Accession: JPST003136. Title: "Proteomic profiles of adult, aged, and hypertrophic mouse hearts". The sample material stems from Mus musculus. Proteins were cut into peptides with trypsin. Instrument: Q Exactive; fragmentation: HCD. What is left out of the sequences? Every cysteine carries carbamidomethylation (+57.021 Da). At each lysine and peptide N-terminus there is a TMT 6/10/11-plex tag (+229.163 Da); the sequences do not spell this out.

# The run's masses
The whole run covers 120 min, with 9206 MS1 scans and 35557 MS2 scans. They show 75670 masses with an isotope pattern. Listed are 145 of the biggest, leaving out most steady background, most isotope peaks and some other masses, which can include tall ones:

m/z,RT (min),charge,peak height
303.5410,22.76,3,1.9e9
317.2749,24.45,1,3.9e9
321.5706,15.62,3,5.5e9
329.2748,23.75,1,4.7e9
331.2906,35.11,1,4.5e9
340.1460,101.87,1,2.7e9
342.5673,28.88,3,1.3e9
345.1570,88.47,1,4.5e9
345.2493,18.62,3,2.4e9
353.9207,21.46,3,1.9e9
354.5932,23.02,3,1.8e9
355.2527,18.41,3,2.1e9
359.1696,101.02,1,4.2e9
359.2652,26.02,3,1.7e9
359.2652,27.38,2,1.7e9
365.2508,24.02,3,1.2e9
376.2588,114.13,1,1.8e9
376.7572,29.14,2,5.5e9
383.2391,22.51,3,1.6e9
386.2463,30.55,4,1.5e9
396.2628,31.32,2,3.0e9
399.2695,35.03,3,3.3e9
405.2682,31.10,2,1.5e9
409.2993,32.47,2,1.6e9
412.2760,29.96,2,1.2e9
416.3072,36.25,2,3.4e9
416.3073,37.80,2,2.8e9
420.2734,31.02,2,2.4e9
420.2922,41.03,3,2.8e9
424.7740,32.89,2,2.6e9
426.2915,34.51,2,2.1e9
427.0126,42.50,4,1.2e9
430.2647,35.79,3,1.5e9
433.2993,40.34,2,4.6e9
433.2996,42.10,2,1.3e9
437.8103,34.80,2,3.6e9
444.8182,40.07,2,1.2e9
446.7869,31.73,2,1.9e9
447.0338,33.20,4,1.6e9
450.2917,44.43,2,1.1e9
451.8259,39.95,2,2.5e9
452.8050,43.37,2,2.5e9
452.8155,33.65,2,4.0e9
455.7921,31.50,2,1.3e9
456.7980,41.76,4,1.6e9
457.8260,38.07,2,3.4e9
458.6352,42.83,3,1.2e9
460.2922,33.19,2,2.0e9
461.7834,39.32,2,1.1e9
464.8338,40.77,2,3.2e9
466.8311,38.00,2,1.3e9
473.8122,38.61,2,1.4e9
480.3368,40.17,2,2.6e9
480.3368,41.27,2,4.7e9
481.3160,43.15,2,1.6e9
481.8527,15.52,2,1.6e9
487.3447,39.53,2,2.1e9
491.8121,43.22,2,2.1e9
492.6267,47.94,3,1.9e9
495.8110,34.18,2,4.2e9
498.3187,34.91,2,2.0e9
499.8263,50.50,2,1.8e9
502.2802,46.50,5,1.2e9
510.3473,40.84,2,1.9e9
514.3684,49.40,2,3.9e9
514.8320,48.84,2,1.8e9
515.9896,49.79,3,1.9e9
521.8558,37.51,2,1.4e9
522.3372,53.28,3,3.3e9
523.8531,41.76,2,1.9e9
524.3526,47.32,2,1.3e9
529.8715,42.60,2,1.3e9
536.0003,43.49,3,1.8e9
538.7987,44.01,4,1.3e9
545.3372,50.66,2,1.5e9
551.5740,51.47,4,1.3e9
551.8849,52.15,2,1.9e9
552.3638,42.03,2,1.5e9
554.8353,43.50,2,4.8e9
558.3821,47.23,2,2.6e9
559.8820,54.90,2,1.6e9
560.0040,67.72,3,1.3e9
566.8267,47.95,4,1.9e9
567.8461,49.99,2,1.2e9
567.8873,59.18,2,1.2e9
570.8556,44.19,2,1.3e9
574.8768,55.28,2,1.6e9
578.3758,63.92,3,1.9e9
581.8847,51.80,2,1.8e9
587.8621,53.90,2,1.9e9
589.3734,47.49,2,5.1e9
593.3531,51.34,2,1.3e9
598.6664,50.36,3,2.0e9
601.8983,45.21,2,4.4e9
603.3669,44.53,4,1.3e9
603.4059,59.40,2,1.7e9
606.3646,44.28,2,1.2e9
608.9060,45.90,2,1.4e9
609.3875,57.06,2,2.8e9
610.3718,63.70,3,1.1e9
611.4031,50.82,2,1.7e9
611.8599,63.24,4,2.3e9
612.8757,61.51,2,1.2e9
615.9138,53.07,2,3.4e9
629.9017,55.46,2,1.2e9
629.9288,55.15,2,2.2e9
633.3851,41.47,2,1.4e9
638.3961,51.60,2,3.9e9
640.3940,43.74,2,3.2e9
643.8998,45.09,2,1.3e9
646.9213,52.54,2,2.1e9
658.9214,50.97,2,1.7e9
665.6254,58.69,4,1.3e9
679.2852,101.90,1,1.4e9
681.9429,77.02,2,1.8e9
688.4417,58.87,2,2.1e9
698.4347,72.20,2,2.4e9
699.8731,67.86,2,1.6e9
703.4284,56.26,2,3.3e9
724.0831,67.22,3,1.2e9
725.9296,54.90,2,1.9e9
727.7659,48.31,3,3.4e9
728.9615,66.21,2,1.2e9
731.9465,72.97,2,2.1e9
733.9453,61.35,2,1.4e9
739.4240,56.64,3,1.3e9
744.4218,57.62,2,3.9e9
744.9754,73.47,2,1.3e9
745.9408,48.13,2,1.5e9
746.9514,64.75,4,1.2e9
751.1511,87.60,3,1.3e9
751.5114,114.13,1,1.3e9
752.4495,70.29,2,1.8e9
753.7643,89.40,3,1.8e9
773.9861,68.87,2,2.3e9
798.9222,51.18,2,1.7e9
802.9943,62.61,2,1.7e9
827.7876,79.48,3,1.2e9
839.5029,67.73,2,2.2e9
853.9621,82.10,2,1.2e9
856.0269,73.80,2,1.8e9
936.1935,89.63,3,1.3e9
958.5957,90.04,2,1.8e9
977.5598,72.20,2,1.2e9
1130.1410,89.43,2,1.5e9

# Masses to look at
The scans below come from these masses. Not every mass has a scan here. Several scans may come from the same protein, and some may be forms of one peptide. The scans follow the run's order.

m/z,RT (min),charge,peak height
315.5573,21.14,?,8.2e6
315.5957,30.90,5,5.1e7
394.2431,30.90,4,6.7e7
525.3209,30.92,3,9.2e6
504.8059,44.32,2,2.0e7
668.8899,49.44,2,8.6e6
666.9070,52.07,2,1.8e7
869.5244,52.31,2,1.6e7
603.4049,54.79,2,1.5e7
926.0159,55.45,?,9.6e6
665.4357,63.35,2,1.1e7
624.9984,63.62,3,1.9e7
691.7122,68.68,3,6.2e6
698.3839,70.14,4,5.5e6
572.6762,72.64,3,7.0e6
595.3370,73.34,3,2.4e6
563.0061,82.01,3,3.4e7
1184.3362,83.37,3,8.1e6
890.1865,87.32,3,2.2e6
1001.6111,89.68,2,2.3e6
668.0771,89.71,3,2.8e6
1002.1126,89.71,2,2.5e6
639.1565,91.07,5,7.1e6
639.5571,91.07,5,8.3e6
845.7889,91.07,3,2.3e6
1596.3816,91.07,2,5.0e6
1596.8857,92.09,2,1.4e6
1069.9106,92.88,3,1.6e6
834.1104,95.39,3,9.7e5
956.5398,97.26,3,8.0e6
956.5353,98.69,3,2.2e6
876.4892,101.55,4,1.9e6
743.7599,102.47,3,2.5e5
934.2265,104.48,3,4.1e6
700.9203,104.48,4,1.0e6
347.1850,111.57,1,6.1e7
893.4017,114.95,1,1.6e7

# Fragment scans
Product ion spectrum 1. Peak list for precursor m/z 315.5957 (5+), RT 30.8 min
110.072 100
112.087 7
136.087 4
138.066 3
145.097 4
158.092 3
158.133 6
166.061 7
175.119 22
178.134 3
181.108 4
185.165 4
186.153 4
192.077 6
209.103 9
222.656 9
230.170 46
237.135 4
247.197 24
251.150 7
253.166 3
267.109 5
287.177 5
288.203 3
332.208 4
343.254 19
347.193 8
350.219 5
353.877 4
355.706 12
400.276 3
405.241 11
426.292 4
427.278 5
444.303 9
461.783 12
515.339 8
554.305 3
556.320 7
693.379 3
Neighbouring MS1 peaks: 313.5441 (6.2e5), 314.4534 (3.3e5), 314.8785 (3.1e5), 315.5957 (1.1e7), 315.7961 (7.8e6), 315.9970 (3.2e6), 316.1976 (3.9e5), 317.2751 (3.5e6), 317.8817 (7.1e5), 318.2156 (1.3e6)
Best candidate: ITAHLVHELRR
ID confidence: 99%
Source protein: 3-ketoacyl-CoA thiolase, mitochondrial (Acaa2, Q8BWT1)
Fragment annotation: immonium H (110.072) | tag ion (230.170) | y1 (175.119) | b1 (343.254) | y5 2+ (355.706) | y7 2+ (461.783) | y6 2+ (405.241) | AH internal (209.103) | b2 (444.303) | y3 2+ (222.656) | y5-NH3 2+ (347.193) | b3 (515.339) | y4-NH3 (556.320) | HL internal (251.150) | immonium R-NH3 (112.087) | y3-NH3 (427.278) | HLV internal (350.219) | y4 2+ (287.177) | HE internal (267.109) | y8 3+ (353.877) | AH-CO internal (181.108) | VH internal (237.135) | b2-H2O (426.292) | y5-NH3 (693.379) | y1-NH3 (158.092)

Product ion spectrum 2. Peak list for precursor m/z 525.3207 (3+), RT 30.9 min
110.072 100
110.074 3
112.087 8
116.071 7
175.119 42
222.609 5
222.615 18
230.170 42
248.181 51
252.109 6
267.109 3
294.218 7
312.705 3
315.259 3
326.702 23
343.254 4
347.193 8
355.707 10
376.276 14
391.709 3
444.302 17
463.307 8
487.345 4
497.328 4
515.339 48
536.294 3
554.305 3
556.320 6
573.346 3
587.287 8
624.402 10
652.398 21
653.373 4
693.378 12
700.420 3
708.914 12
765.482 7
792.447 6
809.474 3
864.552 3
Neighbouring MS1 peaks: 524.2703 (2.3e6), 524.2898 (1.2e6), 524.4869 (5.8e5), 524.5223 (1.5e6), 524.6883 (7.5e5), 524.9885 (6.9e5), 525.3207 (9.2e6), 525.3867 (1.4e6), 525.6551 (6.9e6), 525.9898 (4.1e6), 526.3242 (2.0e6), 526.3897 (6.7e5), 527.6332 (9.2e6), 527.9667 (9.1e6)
Same neutral mass as scan 1, at another charge and at about the same time. The peaks in common include scan 1's b1, b2, b3, y1 and y5 2+.
Best candidate: ITAHLVHELRR
ID confidence: 99%
Source protein: 3-ketoacyl-CoA thiolase, mitochondrial (Acaa2, Q8BWT1)
Fragment annotation: immonium H (110.072) | b3 (515.339) | y1 (175.119) | tag ion (230.170) | b4 2+ (326.702) | b4 (652.398) | b2 (444.302) | y5-NH3 (693.378) | y5 2+ (355.707) | a4 (624.402) | y5-NH3 2+ (347.193) | immonium R-NH3 (112.087) | b5 (765.482) | y6-NH3 (792.447) | y4-NH3 (556.320) | a3 (487.345) | b1 (343.254) | b3-H2O (497.328) | y4 (573.346) | b6 (864.552) | a1 (315.259) | b10 2+ (700.420) | HE internal (267.109) | HELR internal (536.294) | y6 (809.474)

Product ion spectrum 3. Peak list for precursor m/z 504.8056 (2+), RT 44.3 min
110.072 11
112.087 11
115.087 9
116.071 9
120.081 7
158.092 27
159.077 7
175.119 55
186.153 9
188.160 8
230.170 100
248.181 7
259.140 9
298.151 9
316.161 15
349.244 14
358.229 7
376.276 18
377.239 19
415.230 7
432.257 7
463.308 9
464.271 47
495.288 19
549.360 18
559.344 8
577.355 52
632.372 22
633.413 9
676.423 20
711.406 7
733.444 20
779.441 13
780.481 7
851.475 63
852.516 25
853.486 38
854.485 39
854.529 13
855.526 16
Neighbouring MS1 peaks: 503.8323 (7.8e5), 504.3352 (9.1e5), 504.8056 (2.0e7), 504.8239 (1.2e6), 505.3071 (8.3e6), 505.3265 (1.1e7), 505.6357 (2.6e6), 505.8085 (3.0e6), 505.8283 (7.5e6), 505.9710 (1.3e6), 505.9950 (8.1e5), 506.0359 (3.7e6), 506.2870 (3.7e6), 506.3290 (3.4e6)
Best candidate: FSIVGTR
ID confidence: 99%
Source protein: Tropomodulin-1 (Tmod1, P49813)
Fragment annotation: tag ion (230.170) | y1 (175.119) | b3 (577.355) | b2 (464.271) | y1-NH3 (158.092) | y6 (632.372) | b5 (733.444) | b4 (676.423) | b1 (377.239) | a3 (549.360) | y3-NH3 (316.161) | a1 (349.244) | immonium R-NH3 (112.087) | y2-NH3 (259.140) | b3-H2O (559.344) | y4 (432.257) | GT internal (159.077) | y4-NH3 (415.230) | immonium F (120.081)

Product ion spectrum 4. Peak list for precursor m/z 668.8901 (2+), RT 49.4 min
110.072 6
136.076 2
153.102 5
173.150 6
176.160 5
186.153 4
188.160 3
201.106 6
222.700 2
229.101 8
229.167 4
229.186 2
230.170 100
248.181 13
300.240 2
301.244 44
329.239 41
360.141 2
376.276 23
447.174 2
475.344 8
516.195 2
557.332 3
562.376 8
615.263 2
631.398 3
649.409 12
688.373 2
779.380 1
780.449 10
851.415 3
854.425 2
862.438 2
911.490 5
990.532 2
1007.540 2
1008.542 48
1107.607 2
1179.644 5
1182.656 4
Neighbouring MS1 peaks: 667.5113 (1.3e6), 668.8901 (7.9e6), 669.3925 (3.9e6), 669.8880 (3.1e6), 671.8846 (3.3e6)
Best candidate: VPMMSSVK
ID confidence: 99%
Source protein: Plasma protease C1 inhibitor (Serping1, P97290)
Fragment annotation: tag ion (230.170) | y7 (1008.542) | a1 (301.244) | b1 (329.239) | y1 (376.276) | y4 (649.409) | y5 (780.449) | y3 (562.376) | PM internal (229.101) | y2 (475.344) | PM-CO internal (201.106) | y6 (911.490) | y4-H2O (631.398) | b3 (557.332) | y7-H2O (990.532) | b6 (862.438) | PMM internal (360.141) | b4 (688.373) | PMMS internal (447.174)

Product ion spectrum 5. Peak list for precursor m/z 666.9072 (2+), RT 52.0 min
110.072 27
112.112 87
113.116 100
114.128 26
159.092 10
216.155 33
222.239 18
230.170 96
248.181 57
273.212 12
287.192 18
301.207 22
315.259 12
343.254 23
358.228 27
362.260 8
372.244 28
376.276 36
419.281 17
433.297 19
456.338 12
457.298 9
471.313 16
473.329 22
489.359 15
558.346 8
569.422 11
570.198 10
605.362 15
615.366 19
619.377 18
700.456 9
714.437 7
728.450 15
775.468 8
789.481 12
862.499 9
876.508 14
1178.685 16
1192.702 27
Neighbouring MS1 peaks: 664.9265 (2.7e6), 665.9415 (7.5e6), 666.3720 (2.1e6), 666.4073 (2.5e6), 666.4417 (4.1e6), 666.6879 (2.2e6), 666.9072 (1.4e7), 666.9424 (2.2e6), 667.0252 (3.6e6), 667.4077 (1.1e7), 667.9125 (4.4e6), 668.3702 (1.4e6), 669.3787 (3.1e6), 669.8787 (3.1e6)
Best candidate: AAVSGVWGK
ID confidence: 75%
Fragment annotation: tag ion (230.170) | y1 (376.276) | b2 (372.244) | b1 (301.207) | b5 (615.366) | y2 (433.297) | y3 (619.377) | b3 (471.313) | a1 (273.212) | immonium W (159.092) | y6 (862.499) | b4 (558.346) | y5 (775.468) | b6 (714.437)

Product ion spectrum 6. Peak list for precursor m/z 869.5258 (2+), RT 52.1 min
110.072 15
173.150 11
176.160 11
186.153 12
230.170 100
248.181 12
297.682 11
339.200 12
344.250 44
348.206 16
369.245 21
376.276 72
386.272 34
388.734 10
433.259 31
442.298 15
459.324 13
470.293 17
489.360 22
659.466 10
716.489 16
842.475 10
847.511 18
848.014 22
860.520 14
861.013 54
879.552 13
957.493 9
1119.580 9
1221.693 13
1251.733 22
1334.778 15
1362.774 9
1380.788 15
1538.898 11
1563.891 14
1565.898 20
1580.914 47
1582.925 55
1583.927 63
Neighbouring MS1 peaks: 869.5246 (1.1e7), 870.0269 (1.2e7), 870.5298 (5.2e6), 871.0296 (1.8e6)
Best candidate: RTPFGAYGGLLK
ID confidence: 99%
Source protein: 3-ketoacyl-CoA thiolase, mitochondrial (Acaa2, Q8BWT1)
Fragment annotation: tag ion (230.170) | y1 (376.276) | prec-NH3 2+ (861.013) | b1 (386.272) | y2 (489.360) | y10 (1251.733) | b2-NH3 (470.293) | y5 (716.489) | y11-H2O (1334.778) | prec-H2O 2+ (860.520) | y6 (879.552) | a2 (459.324) | b6-NH3 (842.475) | y4 (659.466) | b11 (1362.774) | b9-NH3 (1119.580)

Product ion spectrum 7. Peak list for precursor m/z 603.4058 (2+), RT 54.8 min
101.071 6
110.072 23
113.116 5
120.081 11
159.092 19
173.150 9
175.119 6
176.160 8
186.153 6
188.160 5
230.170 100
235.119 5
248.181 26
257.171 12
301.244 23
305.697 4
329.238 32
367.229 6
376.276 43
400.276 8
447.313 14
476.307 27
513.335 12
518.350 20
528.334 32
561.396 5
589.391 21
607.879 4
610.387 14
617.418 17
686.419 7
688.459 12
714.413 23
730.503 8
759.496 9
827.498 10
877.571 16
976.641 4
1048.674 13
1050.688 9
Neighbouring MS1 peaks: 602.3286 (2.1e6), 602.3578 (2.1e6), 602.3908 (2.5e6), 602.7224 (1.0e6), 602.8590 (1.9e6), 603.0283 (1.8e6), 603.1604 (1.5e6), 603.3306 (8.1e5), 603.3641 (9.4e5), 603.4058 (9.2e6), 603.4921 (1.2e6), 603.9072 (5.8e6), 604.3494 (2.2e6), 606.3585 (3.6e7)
Best candidate: VFIVAAK
ID confidence: 99%
Source protein: 3-ketoacyl-CoA thiolase, mitochondrial (Acaa2, Q8BWT1)
Fragment annotation: tag ion (230.170) | y1 (376.276) | b1 (329.238) | b2 (476.307) | a1 (301.244) | b3 (589.391) | y3 (518.350) | y4 (617.418) | y6 (877.571) | y2 (447.313) | b4 (688.459) | immonium F (120.081) | b5 (759.496) | y5 (730.503) | a3 (561.396)

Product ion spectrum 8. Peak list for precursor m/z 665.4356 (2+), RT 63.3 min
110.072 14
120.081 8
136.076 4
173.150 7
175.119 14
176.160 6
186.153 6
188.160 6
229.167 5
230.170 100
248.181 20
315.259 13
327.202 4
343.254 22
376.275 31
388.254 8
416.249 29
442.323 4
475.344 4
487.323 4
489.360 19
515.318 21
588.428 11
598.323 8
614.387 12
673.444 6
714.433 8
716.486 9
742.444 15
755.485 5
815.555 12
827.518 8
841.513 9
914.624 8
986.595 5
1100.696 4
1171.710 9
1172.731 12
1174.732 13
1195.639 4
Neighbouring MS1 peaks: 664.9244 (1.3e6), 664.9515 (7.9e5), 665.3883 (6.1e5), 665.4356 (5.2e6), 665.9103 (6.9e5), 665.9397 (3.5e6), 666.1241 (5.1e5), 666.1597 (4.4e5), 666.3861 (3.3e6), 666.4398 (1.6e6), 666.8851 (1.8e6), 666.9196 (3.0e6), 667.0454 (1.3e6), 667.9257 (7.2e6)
Best candidate: WVVQVLK
ID confidence: 99%
Source protein: Flavin-containing monooxygenase 1 (Fmo1, P50285)
Fragment annotation: tag ion (230.170) | y1 (376.275) | b1 (416.249) | b2 (515.318) | y2 (489.360) | b4 (742.444) | b3 (614.387) | y5 (815.555) | y3 (588.428) | b5 (841.513) | y4 (716.486) | a1 (388.254) | y6 (914.624) | VVQ internal (327.202) | a2 (487.323)

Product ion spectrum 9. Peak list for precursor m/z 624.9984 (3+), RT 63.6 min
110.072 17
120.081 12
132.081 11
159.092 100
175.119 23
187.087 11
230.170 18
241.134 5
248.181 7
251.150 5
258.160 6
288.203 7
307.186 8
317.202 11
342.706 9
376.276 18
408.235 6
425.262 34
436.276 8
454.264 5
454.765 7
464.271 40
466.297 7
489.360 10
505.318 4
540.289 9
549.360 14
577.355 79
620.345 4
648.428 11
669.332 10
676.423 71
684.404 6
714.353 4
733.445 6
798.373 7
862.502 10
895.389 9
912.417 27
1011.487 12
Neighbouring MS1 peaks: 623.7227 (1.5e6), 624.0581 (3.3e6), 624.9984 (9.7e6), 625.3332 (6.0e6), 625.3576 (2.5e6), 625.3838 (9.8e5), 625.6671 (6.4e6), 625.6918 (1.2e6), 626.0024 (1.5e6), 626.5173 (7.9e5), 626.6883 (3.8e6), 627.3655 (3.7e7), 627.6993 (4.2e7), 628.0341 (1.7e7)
Best candidate: SFLVWVNEEDHLR
ID confidence: 99%
Source protein: Creatine kinase M-type (Ckm, P07310)
Fragment annotation: immonium W (159.092) | b3 (577.355) | b4 (676.423) | b2 (464.271) | y3 (425.262) | y7 (912.417) | y1 (175.119) | tag ion (230.170) | immonium H (110.072) | a3 (549.360) | immonium F (120.081) | y8 (1011.487) | a4 (648.428) | b1 (317.202) | b5 (862.502) | y5 (669.332) | y7-NH3 (895.389) | y4 (540.289) | a2 (436.276) | y6 (798.373) | y2 (288.203) | y3-NH3 (408.235) | HL internal (251.150)

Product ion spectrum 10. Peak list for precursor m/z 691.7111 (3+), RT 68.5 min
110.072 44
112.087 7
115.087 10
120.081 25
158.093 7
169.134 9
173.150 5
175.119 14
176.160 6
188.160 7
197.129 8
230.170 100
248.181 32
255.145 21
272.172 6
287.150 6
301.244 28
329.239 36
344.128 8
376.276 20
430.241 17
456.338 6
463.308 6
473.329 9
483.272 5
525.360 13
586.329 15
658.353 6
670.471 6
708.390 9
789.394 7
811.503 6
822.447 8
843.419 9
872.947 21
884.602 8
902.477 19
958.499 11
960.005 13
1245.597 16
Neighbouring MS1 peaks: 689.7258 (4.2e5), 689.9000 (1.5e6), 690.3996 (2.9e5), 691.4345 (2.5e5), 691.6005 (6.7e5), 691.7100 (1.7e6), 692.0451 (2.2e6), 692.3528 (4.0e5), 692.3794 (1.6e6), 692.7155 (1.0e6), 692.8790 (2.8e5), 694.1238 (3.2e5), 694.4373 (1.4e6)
Best candidate: VPVFRPMDLMVEASPR
ID confidence: 99%
Source protein: Serine/threonine-protein phosphatase 2A 55 kDa regulatory subunit B alpha isoform (Ppp2r2a, Q6P1F6)
Fragment annotation: tag ion (230.170) | b1 (329.239) | a1 (301.244) | immonium F (120.081) | y15 2+ (872.947) | y2-NH3 (255.145) | y8 (902.477) | y4 (430.241) | y11 (1245.597) | b8 2+ (586.329) | y1 (175.119) | b3 (525.360) | PV-CO internal (169.134) | b10 2+ (708.390) | PMD internal (344.128) | PV internal (197.129) | b12 2+ (822.447) | y1-NH3 (158.093) | y7 (789.394) | immonium R-NH3 (112.087) | b5-NH3 (811.503) | y2 (272.172) | y6 (658.353)

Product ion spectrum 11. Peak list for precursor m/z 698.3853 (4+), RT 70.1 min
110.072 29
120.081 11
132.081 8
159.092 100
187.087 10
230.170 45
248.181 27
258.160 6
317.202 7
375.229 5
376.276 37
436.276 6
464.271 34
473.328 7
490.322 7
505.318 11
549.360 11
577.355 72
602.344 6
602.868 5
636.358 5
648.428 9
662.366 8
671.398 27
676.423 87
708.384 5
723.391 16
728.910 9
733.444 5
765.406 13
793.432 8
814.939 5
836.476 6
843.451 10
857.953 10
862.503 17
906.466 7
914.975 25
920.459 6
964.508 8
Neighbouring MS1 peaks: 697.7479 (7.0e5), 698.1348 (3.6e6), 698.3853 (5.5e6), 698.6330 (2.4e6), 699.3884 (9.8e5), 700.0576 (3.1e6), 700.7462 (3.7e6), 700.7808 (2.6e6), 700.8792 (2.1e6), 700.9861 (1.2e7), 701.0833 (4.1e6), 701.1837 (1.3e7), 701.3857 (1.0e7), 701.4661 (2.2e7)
Best candidate: SFLVWVNEEDHLRVISMEK via the M+1 peak
ID confidence: 99%
Source protein: Creatine kinase M-type (Ckm, P07310)
Fragment annotation: immonium W (159.092) | b4 (676.423) | b3 (577.355) | tag ion (230.170) | y1 (376.276) | b2 (464.271) | immonium H (110.072) | y9 2+ (671.398) | y13 2+ (914.975) | b5 (862.503) | y4 (723.391) | immonium F (120.081) | y2 (505.318) | a3 (549.360) | y12 2+ (857.953) | y10 2+ (728.910) | a4 (648.428) | y14 2+ (964.508) | y11 2+ (793.432) | y13-NH3 2+ (906.466) | b1 (317.202) | a2 (436.276) | y5 (836.476) | y3 (636.358) | y8 2+ (602.868)

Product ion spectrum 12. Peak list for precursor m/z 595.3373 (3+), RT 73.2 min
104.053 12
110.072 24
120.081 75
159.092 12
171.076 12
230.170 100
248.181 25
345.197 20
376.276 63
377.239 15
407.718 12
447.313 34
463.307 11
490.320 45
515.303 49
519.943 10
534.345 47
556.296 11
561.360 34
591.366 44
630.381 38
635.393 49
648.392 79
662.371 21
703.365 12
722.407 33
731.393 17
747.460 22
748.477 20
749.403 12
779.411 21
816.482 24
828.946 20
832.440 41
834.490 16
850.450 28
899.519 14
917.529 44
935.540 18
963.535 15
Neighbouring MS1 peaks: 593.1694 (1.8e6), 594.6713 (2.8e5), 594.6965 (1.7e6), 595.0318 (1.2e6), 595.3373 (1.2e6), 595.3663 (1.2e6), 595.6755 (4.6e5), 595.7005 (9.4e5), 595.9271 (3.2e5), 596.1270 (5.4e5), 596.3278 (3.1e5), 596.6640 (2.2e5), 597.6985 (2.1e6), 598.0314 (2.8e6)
Best candidate: N[Deamidated]GLFSTLVMTNK
ID confidence: 99%
Source protein: ATP-binding cassette sub-family C member 9 (Abcc9, P70170)
Fragment annotation: tag ion (230.170) | immonium F (120.081) | y1 (376.276) | b3 (515.303) | y2 (490.320) | y6-NH3 (917.529) | y3 (591.366) | b6-H2O (832.440) | y4 (722.407) | b6 (850.450) | b4 (662.371) | b1 (345.197) | a7 (935.540) | b5-H2O (731.393) | b7 (963.535) | b5 (749.403) | immonium M (104.053)

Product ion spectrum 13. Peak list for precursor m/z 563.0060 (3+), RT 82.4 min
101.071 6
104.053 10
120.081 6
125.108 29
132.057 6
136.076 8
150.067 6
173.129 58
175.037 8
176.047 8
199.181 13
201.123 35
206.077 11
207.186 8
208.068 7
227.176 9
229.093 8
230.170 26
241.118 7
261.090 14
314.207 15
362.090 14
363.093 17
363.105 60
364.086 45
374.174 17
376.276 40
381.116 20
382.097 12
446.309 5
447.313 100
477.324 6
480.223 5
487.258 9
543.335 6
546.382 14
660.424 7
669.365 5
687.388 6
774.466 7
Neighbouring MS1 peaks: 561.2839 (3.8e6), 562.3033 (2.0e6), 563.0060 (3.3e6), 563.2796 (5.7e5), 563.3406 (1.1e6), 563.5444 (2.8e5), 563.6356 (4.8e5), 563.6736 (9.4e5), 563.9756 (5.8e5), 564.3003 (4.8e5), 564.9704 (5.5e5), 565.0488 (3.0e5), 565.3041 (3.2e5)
Best candidate: unknown

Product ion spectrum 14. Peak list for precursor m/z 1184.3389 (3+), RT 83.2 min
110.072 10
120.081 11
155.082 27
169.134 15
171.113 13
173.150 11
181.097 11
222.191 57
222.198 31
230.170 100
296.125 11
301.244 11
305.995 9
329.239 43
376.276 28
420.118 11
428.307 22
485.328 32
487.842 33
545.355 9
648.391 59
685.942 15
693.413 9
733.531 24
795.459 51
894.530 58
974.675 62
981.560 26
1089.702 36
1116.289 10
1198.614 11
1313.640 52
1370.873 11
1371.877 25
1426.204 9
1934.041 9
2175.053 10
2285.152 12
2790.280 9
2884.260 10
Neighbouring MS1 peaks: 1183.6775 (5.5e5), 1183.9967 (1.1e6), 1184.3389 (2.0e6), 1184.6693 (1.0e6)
Best candidate: VVGYFVSGCDPTIMGIGPVPAIN[Deamidated]GALKK via the M+2 peak
ID confidence: 90%
Source protein: 3-ketoacyl-CoA thiolase, mitochondrial (Acaa2, Q8BWT1)
Fragment annotation: tag ion (230.170) | y5 (974.675) | b4 (648.391) | b6 (894.530) | b10 (1313.640) | b5 (795.459) | b1 (329.239) | y6 (1089.702) | y5 2+ (487.842) | b3 (485.328) | y1 (376.276) | GP internal (155.082) | b7 (981.560) | y9 iso1 (1371.877) | y2 (733.531) | b2 (428.307) | y9 2+ (685.942) | GI internal (171.113) | b9 (1198.614) | a1 (301.244) | y9 (1370.873) | immonium F (120.081) | SGCD internal (420.118) | y6 2+ (545.355)

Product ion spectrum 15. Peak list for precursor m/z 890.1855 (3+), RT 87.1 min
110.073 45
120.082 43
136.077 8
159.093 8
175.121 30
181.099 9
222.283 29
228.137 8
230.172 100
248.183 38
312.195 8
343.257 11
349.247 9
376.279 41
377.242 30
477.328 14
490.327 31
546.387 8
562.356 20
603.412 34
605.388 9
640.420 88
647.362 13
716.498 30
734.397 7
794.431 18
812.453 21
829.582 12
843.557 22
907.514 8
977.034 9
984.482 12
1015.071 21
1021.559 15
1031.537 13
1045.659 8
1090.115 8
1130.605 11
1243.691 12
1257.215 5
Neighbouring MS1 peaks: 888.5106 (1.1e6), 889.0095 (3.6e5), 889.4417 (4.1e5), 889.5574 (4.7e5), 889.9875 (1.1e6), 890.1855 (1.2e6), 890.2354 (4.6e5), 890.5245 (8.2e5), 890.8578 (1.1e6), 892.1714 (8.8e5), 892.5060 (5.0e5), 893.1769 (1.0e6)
Best candidate: FLILITDGEAQDIVRDPAIALR
ID confidence: 45%
Other possibilities: FLILITDGEAQDIVRDPALALR, probability 45%
Source protein: Collagen alpha-6(VI) chain (Col6a6, Q8C6K9)
Fragment annotation (best match): tag ion (230.172) | y6 (640.420) | immonium F (120.082) | b3 (603.412) | b2 (490.327) | y1 (175.121) | b1 (377.242) | b4 (716.498) | y15 2+ (812.453) | b16 2+ (1015.071) | y10 2+ (562.356) | b5 (829.582) | a1 (349.247) | y18 2+ (977.034) | b7 (1045.659) | y20 2+ (1090.115)

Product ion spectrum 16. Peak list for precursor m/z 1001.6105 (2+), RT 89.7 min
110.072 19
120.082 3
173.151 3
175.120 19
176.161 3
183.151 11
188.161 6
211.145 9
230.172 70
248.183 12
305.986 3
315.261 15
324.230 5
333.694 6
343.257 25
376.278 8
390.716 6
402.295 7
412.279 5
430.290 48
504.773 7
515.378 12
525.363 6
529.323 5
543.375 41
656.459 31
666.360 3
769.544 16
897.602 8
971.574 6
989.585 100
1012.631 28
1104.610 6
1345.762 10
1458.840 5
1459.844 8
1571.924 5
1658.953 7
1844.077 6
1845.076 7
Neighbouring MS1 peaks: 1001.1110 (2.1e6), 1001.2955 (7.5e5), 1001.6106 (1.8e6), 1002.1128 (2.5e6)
Best candidate: LSIILQDPILFSGSIR via the M+1 peak
ID confidence: 90%
Source protein: ATP-binding cassette sub-family C member 9 (Abcc9, P70170)
Fragment annotation: y9 (989.585) | tag ion (230.172) | b2 (430.290) | b3 (543.375) | b4 (656.459) | b7 (1012.631) | b1 (343.257) | y1 (175.120) | b5 (769.544) | a1 (315.261) | a3 (515.378) | PI-CO internal (183.151) | y12 (1345.762) | PI internal (211.145) | b6 (897.602) | y13 iso1 (1459.844) | a2 (402.295) | y15 (1658.953) | y9-H2O (971.574) | b3-H2O (525.363) | y10 (1104.610) | y13 (1458.840) | PIL internal (324.230) | y14 (1571.924) | b2-H2O (412.279) | immonium F (120.082) | y6 (666.360)

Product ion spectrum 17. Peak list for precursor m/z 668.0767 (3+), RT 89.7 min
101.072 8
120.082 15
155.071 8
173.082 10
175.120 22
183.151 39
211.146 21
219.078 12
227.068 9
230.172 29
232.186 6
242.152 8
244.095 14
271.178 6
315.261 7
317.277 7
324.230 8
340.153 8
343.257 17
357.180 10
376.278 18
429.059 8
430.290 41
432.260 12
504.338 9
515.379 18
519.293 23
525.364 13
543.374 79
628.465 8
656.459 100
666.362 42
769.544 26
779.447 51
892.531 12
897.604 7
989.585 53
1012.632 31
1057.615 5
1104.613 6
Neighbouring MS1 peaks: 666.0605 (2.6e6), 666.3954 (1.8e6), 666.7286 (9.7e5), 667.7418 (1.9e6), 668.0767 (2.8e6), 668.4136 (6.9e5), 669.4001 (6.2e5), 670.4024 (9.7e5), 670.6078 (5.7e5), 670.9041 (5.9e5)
Best candidate: LSIILQDPILFSGSIR via the M+1 peak
ID confidence: 90%
Source protein: ATP-binding cassette sub-family C member 9 (Abcc9, P70170)
Fragment annotation: b4 (656.459) | b3 (543.374) | y9 (989.585) | y7 (779.447) | y6 (666.362) | b2 (430.290) | PI-CO internal (183.151) | b7 (1012.632) | tag ion (230.172) | b5 (769.544) | y5 (519.293) | y1 (175.120) | PI internal (211.146) | a3 (515.379) | b1 (343.257) | immonium F (120.082) | QD internal (244.095) | b3-H2O (525.364) | y8 (892.531) | y4 (432.260) | LQD internal (357.180) | LQ internal (242.152) | PIL internal (324.230) | a4 (628.465) | immonium Q (101.072) | b6 (897.604) | a1 (315.261) | y10 (1104.613) | y2-NH3 (271.178)

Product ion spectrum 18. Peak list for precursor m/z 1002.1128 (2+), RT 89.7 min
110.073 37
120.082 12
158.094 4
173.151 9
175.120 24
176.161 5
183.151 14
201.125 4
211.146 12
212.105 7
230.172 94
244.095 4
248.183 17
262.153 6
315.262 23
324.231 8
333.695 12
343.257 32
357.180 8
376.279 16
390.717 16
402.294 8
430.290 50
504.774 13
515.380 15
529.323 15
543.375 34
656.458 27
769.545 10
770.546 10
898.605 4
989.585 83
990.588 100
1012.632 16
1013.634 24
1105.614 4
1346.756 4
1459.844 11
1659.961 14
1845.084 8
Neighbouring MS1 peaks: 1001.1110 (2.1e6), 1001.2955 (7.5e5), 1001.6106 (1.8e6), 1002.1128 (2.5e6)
Best candidate: LSIILQDPILFSGSIR via the M+2 peak
ID confidence: 75%
Source protein: ATP-binding cassette sub-family C member 9 (Abcc9, P70170), if the peptide is right
Fragment annotation: y9 iso1 (990.588) | tag ion (230.172) | y9 (989.585) | b2 (430.290) | b3 (543.375) | b1 (343.257) | b4 (656.458) | y1 (175.120) | b7 iso1 (1013.634) | a1 (315.262) | b7 (1012.632) | a3 (515.380) | PI-CO internal (183.151) | PI internal (211.146) | immonium F (120.082) | b5 iso1 (770.546) | b5 (769.545) | PIL internal (324.231) | LQD internal (357.180) | a2 (402.294) | SI internal (201.125) | QD internal (244.095) | y1-NH3 (158.094)

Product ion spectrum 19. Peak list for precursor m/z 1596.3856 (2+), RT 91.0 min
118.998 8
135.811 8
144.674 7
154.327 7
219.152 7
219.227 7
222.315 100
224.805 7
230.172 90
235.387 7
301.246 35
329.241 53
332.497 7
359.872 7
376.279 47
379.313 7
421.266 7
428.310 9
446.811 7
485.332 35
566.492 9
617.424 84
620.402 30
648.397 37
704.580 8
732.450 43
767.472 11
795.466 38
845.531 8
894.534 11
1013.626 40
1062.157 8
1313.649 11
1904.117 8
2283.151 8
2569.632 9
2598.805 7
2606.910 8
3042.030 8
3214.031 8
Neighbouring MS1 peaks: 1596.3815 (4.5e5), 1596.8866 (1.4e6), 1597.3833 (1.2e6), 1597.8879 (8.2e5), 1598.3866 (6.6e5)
Best candidate: VVGYFVSGCDPTIMGIGPVPAIN[Deamidated]GALK
ID confidence: 90%
Source protein: 3-ketoacyl-CoA thiolase, mitochondrial (Acaa2, Q8BWT1)
Fragment annotation: tag ion (230.172) | y4 (617.424) | b1 (329.241) | y1 (376.279) | y5 (732.450) | y8 (1013.626) | b5 (795.466) | b4 (648.397) | b3 (485.332) | a1 (301.246) | a4 (620.402) | b6 (894.534) | b10 (1313.649) | a5 (767.472) | b2 (428.310) | y6 (845.531)

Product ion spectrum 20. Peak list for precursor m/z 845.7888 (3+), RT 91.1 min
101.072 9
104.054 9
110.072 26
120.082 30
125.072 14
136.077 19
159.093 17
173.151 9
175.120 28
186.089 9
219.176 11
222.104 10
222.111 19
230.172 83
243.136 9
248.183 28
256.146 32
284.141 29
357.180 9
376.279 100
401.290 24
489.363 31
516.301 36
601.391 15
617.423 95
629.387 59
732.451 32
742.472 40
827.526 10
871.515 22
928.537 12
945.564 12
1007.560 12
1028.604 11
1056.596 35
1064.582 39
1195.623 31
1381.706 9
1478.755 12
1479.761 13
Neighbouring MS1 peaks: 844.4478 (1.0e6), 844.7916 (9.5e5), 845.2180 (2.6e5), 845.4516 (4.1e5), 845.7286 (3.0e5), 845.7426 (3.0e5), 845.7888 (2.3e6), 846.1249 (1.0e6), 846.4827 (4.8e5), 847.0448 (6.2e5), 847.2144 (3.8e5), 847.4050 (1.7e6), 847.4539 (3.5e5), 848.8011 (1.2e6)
Best candidate: GQTLLEGQPWMGSYLQDLLR via the M+1 peak
ID confidence: 90%
Source protein: Collagen alpha-6(VI) chain (Col6a6, Q8C6K9)
Fragment annotation: tag ion (230.172) | b4 (629.387) | b5 (742.472) | y9 (1064.582) | b3 (516.301) | b8 (1056.596) | y10 (1195.623) | y1 (175.120) | y3 (401.290) | b6 (871.515) | immonium Y (136.077) | immonium W (159.093) | a4 (601.391) | y12 iso1 (1479.761) | b7 (928.537) | y12 (1478.755) | y8 (1007.560) | a8 (1028.604) | immonium Q (101.072) | immonium M (104.054) | LQD internal (357.180) | y11 (1381.706)

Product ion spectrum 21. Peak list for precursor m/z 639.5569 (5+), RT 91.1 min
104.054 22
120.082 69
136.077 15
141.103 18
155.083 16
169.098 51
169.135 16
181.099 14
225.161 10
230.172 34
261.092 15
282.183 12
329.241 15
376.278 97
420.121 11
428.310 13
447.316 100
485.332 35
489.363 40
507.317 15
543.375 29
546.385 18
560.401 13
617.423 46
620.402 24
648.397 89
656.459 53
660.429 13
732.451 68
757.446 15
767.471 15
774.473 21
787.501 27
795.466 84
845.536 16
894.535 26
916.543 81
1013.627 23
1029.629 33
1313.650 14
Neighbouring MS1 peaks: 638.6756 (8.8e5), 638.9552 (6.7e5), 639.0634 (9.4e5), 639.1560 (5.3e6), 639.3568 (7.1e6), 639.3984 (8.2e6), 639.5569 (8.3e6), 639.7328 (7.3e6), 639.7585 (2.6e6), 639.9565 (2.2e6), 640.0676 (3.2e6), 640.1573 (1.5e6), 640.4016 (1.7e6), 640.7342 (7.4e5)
Best candidate: VVGYFVSGCDPTIMGIGPVPAIN[Deamidated]GALK via the M+2 peak
ID confidence: 90%
Source protein: 3-ketoacyl-CoA thiolase, mitochondrial (Acaa2, Q8BWT1)
Fragment annotation: y1 (376.278) | b4 (648.397) | b5 (795.466) | immonium F (120.082) | y5 (732.451) | PA internal (169.098) | y4 (617.423) | y2 (489.363) | b3 (485.332) | tag ion (230.172) | y3-NH3 (543.375) | b6 (894.535) | a4 (620.402) | y8 (1013.627) | immonium M (104.054) | PA-CO internal (141.103) | GP internal (155.083) | y6 (845.536) | b1 (329.241) | a5 (767.471) | immonium Y (136.077) | y8 2+ (507.317) | b10 (1313.650) | y3 (560.401) | b2 (428.310) | PAI internal (282.183) | SGCD internal (420.121)

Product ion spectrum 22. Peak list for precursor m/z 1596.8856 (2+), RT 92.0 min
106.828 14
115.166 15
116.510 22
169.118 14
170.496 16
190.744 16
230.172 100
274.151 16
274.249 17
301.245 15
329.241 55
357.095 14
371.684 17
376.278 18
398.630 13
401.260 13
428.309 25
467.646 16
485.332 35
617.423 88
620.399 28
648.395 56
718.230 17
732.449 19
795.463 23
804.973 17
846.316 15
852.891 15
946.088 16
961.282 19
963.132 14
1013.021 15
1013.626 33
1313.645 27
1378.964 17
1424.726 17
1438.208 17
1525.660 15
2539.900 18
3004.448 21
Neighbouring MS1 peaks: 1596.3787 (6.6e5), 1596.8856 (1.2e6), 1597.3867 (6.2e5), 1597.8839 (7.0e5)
Best candidate: VVGYFVSGCDPTIMGIGPVPAIN[Deamidated]GALK via the M+1 peak
ID confidence: 90%
Source protein: 3-ketoacyl-CoA thiolase, mitochondrial (Acaa2, Q8BWT1)
Fragment annotation: tag ion (230.172) | y4 (617.423) | b4 (648.395) | b1 (329.241) | b3 (485.332) | y8 (1013.626) | a4 (620.399) | b10 (1313.645) | b2 (428.309) | b5 (795.463) | y5 (732.449) | y1 (376.278) | a1 (301.245)

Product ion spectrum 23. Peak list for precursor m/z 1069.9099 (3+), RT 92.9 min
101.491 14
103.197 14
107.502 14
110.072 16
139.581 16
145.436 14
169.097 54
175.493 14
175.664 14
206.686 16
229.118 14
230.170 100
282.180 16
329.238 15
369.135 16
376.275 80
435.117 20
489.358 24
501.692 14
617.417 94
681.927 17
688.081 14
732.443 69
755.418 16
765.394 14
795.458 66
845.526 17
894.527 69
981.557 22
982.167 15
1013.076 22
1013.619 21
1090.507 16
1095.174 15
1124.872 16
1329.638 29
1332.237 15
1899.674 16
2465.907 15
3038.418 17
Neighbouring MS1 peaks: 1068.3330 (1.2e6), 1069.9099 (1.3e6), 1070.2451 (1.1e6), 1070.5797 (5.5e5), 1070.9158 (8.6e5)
Against scan 19, the neutral mass is about 15.95 Da heavier. Recurring here: scan 19's b1, b5, b6, y1, y4, y5, y6 and y8.
Best candidate: VVGYFVSGCDPTIM[Oxidation]GIGPVPAIN[Deamidated]GALK
ID confidence: 90%
Source protein: 3-ketoacyl-CoA thiolase, mitochondrial (Acaa2, Q8BWT1)
Fragment annotation: tag ion (230.170) | y4 (617.417) | y1 (376.275) | y5 (732.443) | b6 (894.527) | b5 (795.458) | PA internal (169.097) | y2 (489.358) | b7 (981.557) | y8 (1013.619) | y6 (845.526) | PAI internal (282.180) | b1 (329.238) | IN[Deamidated] internal (229.118)

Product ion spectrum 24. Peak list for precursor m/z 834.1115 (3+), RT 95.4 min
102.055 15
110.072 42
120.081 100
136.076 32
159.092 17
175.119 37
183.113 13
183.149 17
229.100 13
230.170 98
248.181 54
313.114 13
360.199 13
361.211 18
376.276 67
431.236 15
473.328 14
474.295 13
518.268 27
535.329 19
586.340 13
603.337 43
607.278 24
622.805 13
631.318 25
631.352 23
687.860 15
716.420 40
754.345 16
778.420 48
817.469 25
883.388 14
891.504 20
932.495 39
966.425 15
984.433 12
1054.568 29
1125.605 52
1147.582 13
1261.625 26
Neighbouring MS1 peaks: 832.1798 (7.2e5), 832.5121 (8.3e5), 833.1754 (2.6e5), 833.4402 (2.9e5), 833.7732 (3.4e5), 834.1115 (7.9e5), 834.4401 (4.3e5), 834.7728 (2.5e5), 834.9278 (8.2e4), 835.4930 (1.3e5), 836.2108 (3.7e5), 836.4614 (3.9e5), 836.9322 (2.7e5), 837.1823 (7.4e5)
Best candidate: MLELTDTNNIAYLFLSAANR via the M+1 peak
ID confidence: 99%
Source protein: ATP-binding cassette sub-family C member 9 (Abcc9, P70170)
Fragment annotation: immonium F (120.081) | tag ion (230.170) | y10 (1125.605) | y7 (778.420) | b3 (603.337) | b4 (716.420) | b6 (932.495) | y1 (175.119) | immonium Y (136.076) | y9 (1054.568) | y5 (518.268) | b9 (1261.625) | b5 (817.469) | y6 (631.352) | y8 (891.504) | b1 (361.211) | y4 (431.236) | immonium E (102.055) | b8 (1147.582) | b2 (474.295) | y3 (360.199)

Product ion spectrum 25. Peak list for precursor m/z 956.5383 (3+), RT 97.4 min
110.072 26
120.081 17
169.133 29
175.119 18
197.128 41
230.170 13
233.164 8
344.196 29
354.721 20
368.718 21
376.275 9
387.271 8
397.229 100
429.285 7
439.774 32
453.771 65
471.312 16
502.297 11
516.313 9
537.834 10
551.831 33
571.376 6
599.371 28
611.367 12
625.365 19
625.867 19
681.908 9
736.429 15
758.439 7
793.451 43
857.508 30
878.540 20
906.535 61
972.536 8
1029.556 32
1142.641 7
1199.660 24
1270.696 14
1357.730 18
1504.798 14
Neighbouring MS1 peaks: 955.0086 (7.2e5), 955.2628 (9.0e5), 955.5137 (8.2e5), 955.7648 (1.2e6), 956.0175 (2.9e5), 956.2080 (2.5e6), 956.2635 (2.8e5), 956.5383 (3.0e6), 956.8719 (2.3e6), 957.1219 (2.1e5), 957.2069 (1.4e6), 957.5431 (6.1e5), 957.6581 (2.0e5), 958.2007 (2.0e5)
Best candidate: LQQHGIPVFIFSAGIGDVLEEVIR via the M+1 peak
ID confidence: 99%
Source protein: Cytosolic 5'-nucleotidase 3A (Nt5c3a, Q9D020)
Fragment annotation: b5 2+ (397.229) | b6 2+ (453.771) | b6 (906.535) | b5 (793.451) | PV internal (197.128) | b8 2+ (551.831) | y9 (1029.556) | y7 (857.508) | PV-CO internal (169.133) | PVF internal (344.196) | b3 (599.371) | immonium H (110.072) | y11 (1199.660) | b4 2+ (368.718) | a6 (878.540) | b9 2+ iso1 (625.867) | b9 2+ (625.365) | y1 (175.119) | y13 (1357.730) | immonium F (120.081) | b2 (471.312) | b4 (736.429) | y12 (1270.696) | y14 (1504.798) | tag ion (230.170) | b7 2+ (502.297) | y4 (516.313) | b10 2+ (681.908) | y3 (387.271) | y8 (972.536) | y6 (758.439) | y10 (1142.641) | a3 (571.376)

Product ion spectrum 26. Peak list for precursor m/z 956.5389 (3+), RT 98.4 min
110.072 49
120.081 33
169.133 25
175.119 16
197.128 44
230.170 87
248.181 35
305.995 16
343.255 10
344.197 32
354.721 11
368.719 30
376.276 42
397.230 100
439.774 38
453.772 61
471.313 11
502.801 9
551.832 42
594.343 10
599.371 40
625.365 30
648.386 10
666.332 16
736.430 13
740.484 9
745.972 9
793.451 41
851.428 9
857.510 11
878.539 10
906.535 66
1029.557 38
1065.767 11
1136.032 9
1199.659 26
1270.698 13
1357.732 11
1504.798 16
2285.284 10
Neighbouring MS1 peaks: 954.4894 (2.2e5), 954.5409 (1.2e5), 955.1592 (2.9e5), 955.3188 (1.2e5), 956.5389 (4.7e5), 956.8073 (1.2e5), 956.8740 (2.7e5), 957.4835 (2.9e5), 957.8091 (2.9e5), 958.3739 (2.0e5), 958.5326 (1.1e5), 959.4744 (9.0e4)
Best candidate: LQQHGIPVFIFSAGIGDVLEEVIR via the M+1 peak
ID confidence: 99%
Source protein: Cytosolic 5'-nucleotidase 3A (Nt5c3a, Q9D020)
Fragment annotation: b5 2+ (397.230) | tag ion (230.170) | b6 (906.535) | b6 2+ (453.772) | immonium H (110.072) | PV internal (197.128) | b8 2+ (551.832) | b5 (793.451) | b3 (599.371) | y9 (1029.557) | immonium F (120.081) | PVF internal (344.197) | b9 2+ (625.365) | b4 2+ (368.719) | y11 (1199.659) | PV-CO internal (169.133) | y1 (175.119) | y14 (1504.798) | b4 (736.430) | y12 (1270.698) | y7 (857.510) | y13 (1357.732) | b2 (471.313) | a6 (878.539) | b1 (343.255)

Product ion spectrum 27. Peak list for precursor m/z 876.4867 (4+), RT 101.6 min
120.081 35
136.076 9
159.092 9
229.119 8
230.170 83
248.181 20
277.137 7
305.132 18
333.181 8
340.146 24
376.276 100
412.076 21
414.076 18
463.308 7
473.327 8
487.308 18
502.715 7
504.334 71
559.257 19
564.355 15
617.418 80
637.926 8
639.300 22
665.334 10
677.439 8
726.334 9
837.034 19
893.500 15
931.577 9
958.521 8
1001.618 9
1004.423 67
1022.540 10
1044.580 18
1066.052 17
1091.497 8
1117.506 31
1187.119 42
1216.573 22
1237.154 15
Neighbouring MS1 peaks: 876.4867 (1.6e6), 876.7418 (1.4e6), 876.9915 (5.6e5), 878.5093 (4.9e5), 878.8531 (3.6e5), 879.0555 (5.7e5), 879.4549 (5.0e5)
Best candidate: YMDSYDIVLVKEESLEVVNSILQK via the M+1 peak
ID confidence: 90%
Other possibilities: YMDSYDIVLVKEESLEVVN[Deamidated]SILQK, probability 5%
Source protein: Cytosolic 5'-nucleotidase 3A (Nt5c3a, Q9D020)
Fragment annotation (best match): y1 (376.276) | tag ion (230.170) | y3 (617.418) | y2 (504.334) | b6 (1004.423) | b16 2+ (1187.119) | b7 (1117.506) | b3 (639.300) | b8 (1216.573) | y2-NH3 (487.308) | b14 2+ (1066.052) | b11 2+ (893.500) | b13 2+ (1022.540) | y6 (931.577) | immonium Y (136.076) | b4 (726.334) | DI internal (229.119)

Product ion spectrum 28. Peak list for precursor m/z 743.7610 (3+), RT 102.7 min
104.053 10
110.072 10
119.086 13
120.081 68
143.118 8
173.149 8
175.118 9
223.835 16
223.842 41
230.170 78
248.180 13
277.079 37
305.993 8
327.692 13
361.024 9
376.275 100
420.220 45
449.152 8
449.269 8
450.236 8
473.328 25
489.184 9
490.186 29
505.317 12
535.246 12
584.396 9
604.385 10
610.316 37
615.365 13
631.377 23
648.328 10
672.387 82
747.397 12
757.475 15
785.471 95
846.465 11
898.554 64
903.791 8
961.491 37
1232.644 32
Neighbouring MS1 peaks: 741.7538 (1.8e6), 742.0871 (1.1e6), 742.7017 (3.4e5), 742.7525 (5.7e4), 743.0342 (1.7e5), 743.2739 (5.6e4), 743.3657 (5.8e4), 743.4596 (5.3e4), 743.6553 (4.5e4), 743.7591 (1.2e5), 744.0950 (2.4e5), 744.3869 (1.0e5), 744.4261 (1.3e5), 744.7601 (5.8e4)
Best candidate: GGGLTGLLVGTLDVVLDSSAR
ID confidence: 99%
Source protein: TBC1 domain family member 9B (Tbc1d9b, Q5SVR0)
Fragment annotation: b7 (785.471) | b6 (672.387) | tag ion (230.170) | b8 (898.554) | y4 (420.220) | y9 (961.491) | y12 (1232.644) | a7 (757.475) | b5 (615.365) | y7 (747.397) | y5 (535.246) | y8 (846.465) | y6 (648.328) | y1 (175.118)

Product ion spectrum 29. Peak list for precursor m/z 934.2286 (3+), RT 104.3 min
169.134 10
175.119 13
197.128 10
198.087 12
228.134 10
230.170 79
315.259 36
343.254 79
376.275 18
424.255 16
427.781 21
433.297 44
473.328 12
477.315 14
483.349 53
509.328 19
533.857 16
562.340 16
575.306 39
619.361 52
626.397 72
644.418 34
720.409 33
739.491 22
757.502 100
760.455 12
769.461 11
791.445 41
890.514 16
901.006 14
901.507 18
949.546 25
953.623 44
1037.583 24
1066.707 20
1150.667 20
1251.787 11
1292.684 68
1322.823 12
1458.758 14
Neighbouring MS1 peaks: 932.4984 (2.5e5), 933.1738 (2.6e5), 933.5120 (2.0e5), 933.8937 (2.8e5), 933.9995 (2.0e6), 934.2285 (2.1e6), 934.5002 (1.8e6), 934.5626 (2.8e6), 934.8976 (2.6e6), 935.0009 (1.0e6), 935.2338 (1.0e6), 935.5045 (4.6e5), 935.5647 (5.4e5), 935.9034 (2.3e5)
Best candidate: VTLTLPVLNAAQSIIFVATGEGK
ID confidence: 99%
Source protein: 6-phosphogluconolactonase (Pgls, Q9CQ60)
Fragment annotation: b5 (757.502) | tag ion (230.170) | y4 (619.361) | b7 (953.623) | y2 (433.297) | y6 (791.445) | b4 (644.418) | y5 (720.409) | y8 (1037.583) | b5-H2O (739.491) | b8 (1066.707) | y9 (1150.667) | y1 (376.275) | PVLN internal (424.255) | y3 (562.340) | y7 (890.514) | b11 (1322.823) | b10 (1251.787) | LN internal (228.134) | PV-CO internal (169.134) | PV internal (197.128)

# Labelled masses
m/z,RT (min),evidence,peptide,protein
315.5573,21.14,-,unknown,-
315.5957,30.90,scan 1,ITAHLVHELRR,Acaa2
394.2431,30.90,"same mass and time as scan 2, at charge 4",ITAHLVHELRR,Acaa2
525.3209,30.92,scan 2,ITAHLVHELRR,Acaa2
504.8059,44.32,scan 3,FSIVGTR,Tmod1
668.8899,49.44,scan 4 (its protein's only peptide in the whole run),VPMMSSVK,Serping1 (rests on one peptide)
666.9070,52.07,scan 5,AAVSGVWGK (uncertain),-
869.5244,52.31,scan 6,RTPFGAYGGLLK,Acaa2
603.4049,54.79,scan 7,VFIVAAK,Acaa2
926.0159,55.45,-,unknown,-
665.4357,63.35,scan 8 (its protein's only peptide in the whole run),WVVQVLK,Fmo1 (rests on one peptide)
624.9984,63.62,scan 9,SFLVWVNEEDHLR,Ckm
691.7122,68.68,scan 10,VPVFRPMDLMVEASPR,Ppp2r2a
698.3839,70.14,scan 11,SFLVWVNEEDHLRVISMEK via the M+1 peak,Ckm
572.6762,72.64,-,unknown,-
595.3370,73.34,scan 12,N[Deamidated]GLFSTLVMTNK,Abcc9
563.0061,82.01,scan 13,unknown,-
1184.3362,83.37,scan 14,VVGYFVSGCDPTIMGIGPVPAIN[Deamidated]GALKK via the M+2 peak,Acaa2
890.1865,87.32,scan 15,FLILITDGEAQDIVRDPAIALR (I or L uncertain),Col6a6
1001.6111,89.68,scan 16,LSIILQDPILFSGSIR via the M+1 peak,Abcc9
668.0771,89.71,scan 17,LSIILQDPILFSGSIR via the M+1 peak,Abcc9
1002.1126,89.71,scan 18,LSIILQDPILFSGSIR via the M+2 peak (uncertain),"Abcc9, if the peptide is right"
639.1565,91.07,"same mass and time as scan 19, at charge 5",VVGYFVSGCDPTIMGIGPVPAIN[Deamidated]GALK,Acaa2
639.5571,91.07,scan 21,VVGYFVSGCDPTIMGIGPVPAIN[Deamidated]GALK via the M+2 peak,Acaa2
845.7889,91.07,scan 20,GQTLLEGQPWMGSYLQDLLR via the M+1 peak,Col6a6
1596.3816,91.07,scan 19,VVGYFVSGCDPTIMGIGPVPAIN[Deamidated]GALK,Acaa2
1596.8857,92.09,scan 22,VVGYFVSGCDPTIMGIGPVPAIN[Deamidated]GALK via the M+1 peak,Acaa2
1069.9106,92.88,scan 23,VVGYFVSGCDPTIM[Oxidation]GIGPVPAIN[Deamidated]GALK,Acaa2
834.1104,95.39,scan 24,MLELTDTNNIAYLFLSAANR via the M+1 peak,Abcc9
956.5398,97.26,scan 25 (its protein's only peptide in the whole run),LQQHGIPVFIFSAGIGDVLEEVIR via the M+1 peak,Nt5c3a (rests on one peptide)
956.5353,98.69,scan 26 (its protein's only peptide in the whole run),LQQHGIPVFIFSAGIGDVLEEVIR via the M+1 peak,Nt5c3a (rests on one peptide)
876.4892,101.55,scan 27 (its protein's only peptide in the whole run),YMDSYDIVLVKEESLEVVNSILQK via the M+1 peak,Nt5c3a (rests on one peptide)
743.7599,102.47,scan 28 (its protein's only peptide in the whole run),GGGLTGLLVGTLDVVLDSSAR,Tbc1d9b (rests on one peptide)
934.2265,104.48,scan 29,VTLTLPVLNAAQSIIFVATGEGK,Pgls
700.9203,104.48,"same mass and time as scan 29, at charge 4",VTLTLPVLNAAQSIIFVATGEGK,Pgls
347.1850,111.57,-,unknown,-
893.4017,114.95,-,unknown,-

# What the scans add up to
- Scans 1, 2, 6, 7, 14, 19, 21, 22 and 23: 5 peptides of 3-ketoacyl-CoA thiolase, mitochondrial (Acaa2, Q8BWT1). These scans cover residues 7-25, 279-306 and 361-371 of its 397 residues.
- Scans 9 and 11: 2 peptides of Creatine kinase M-type (Ckm, P07310). These scans cover residues 224-242 of its 381 residues.
- Scans 12, 16, 17 and 24: 3 peptides of ATP-binding cassette sub-family C member 9 (Abcc9, P70170). These scans cover residues 1195-1214, 1386-1401 and 1535-1546 of its 1546 residues. Scan 18 may belong here too.
- Scans 15 and 20: 2 peptides of Collagen alpha-6(VI) chain (Col6a6, Q8C6K9). These scans cover residues 724-745 and 1199-1218 of its 2265 residues.
- Scans 25, 26 and 27: 2 peptides of Cytosolic 5'-nucleotidase 3A (Nt5c3a, Q9D020). These scans cover residues 187-210 and 306-329 of its 331 residues.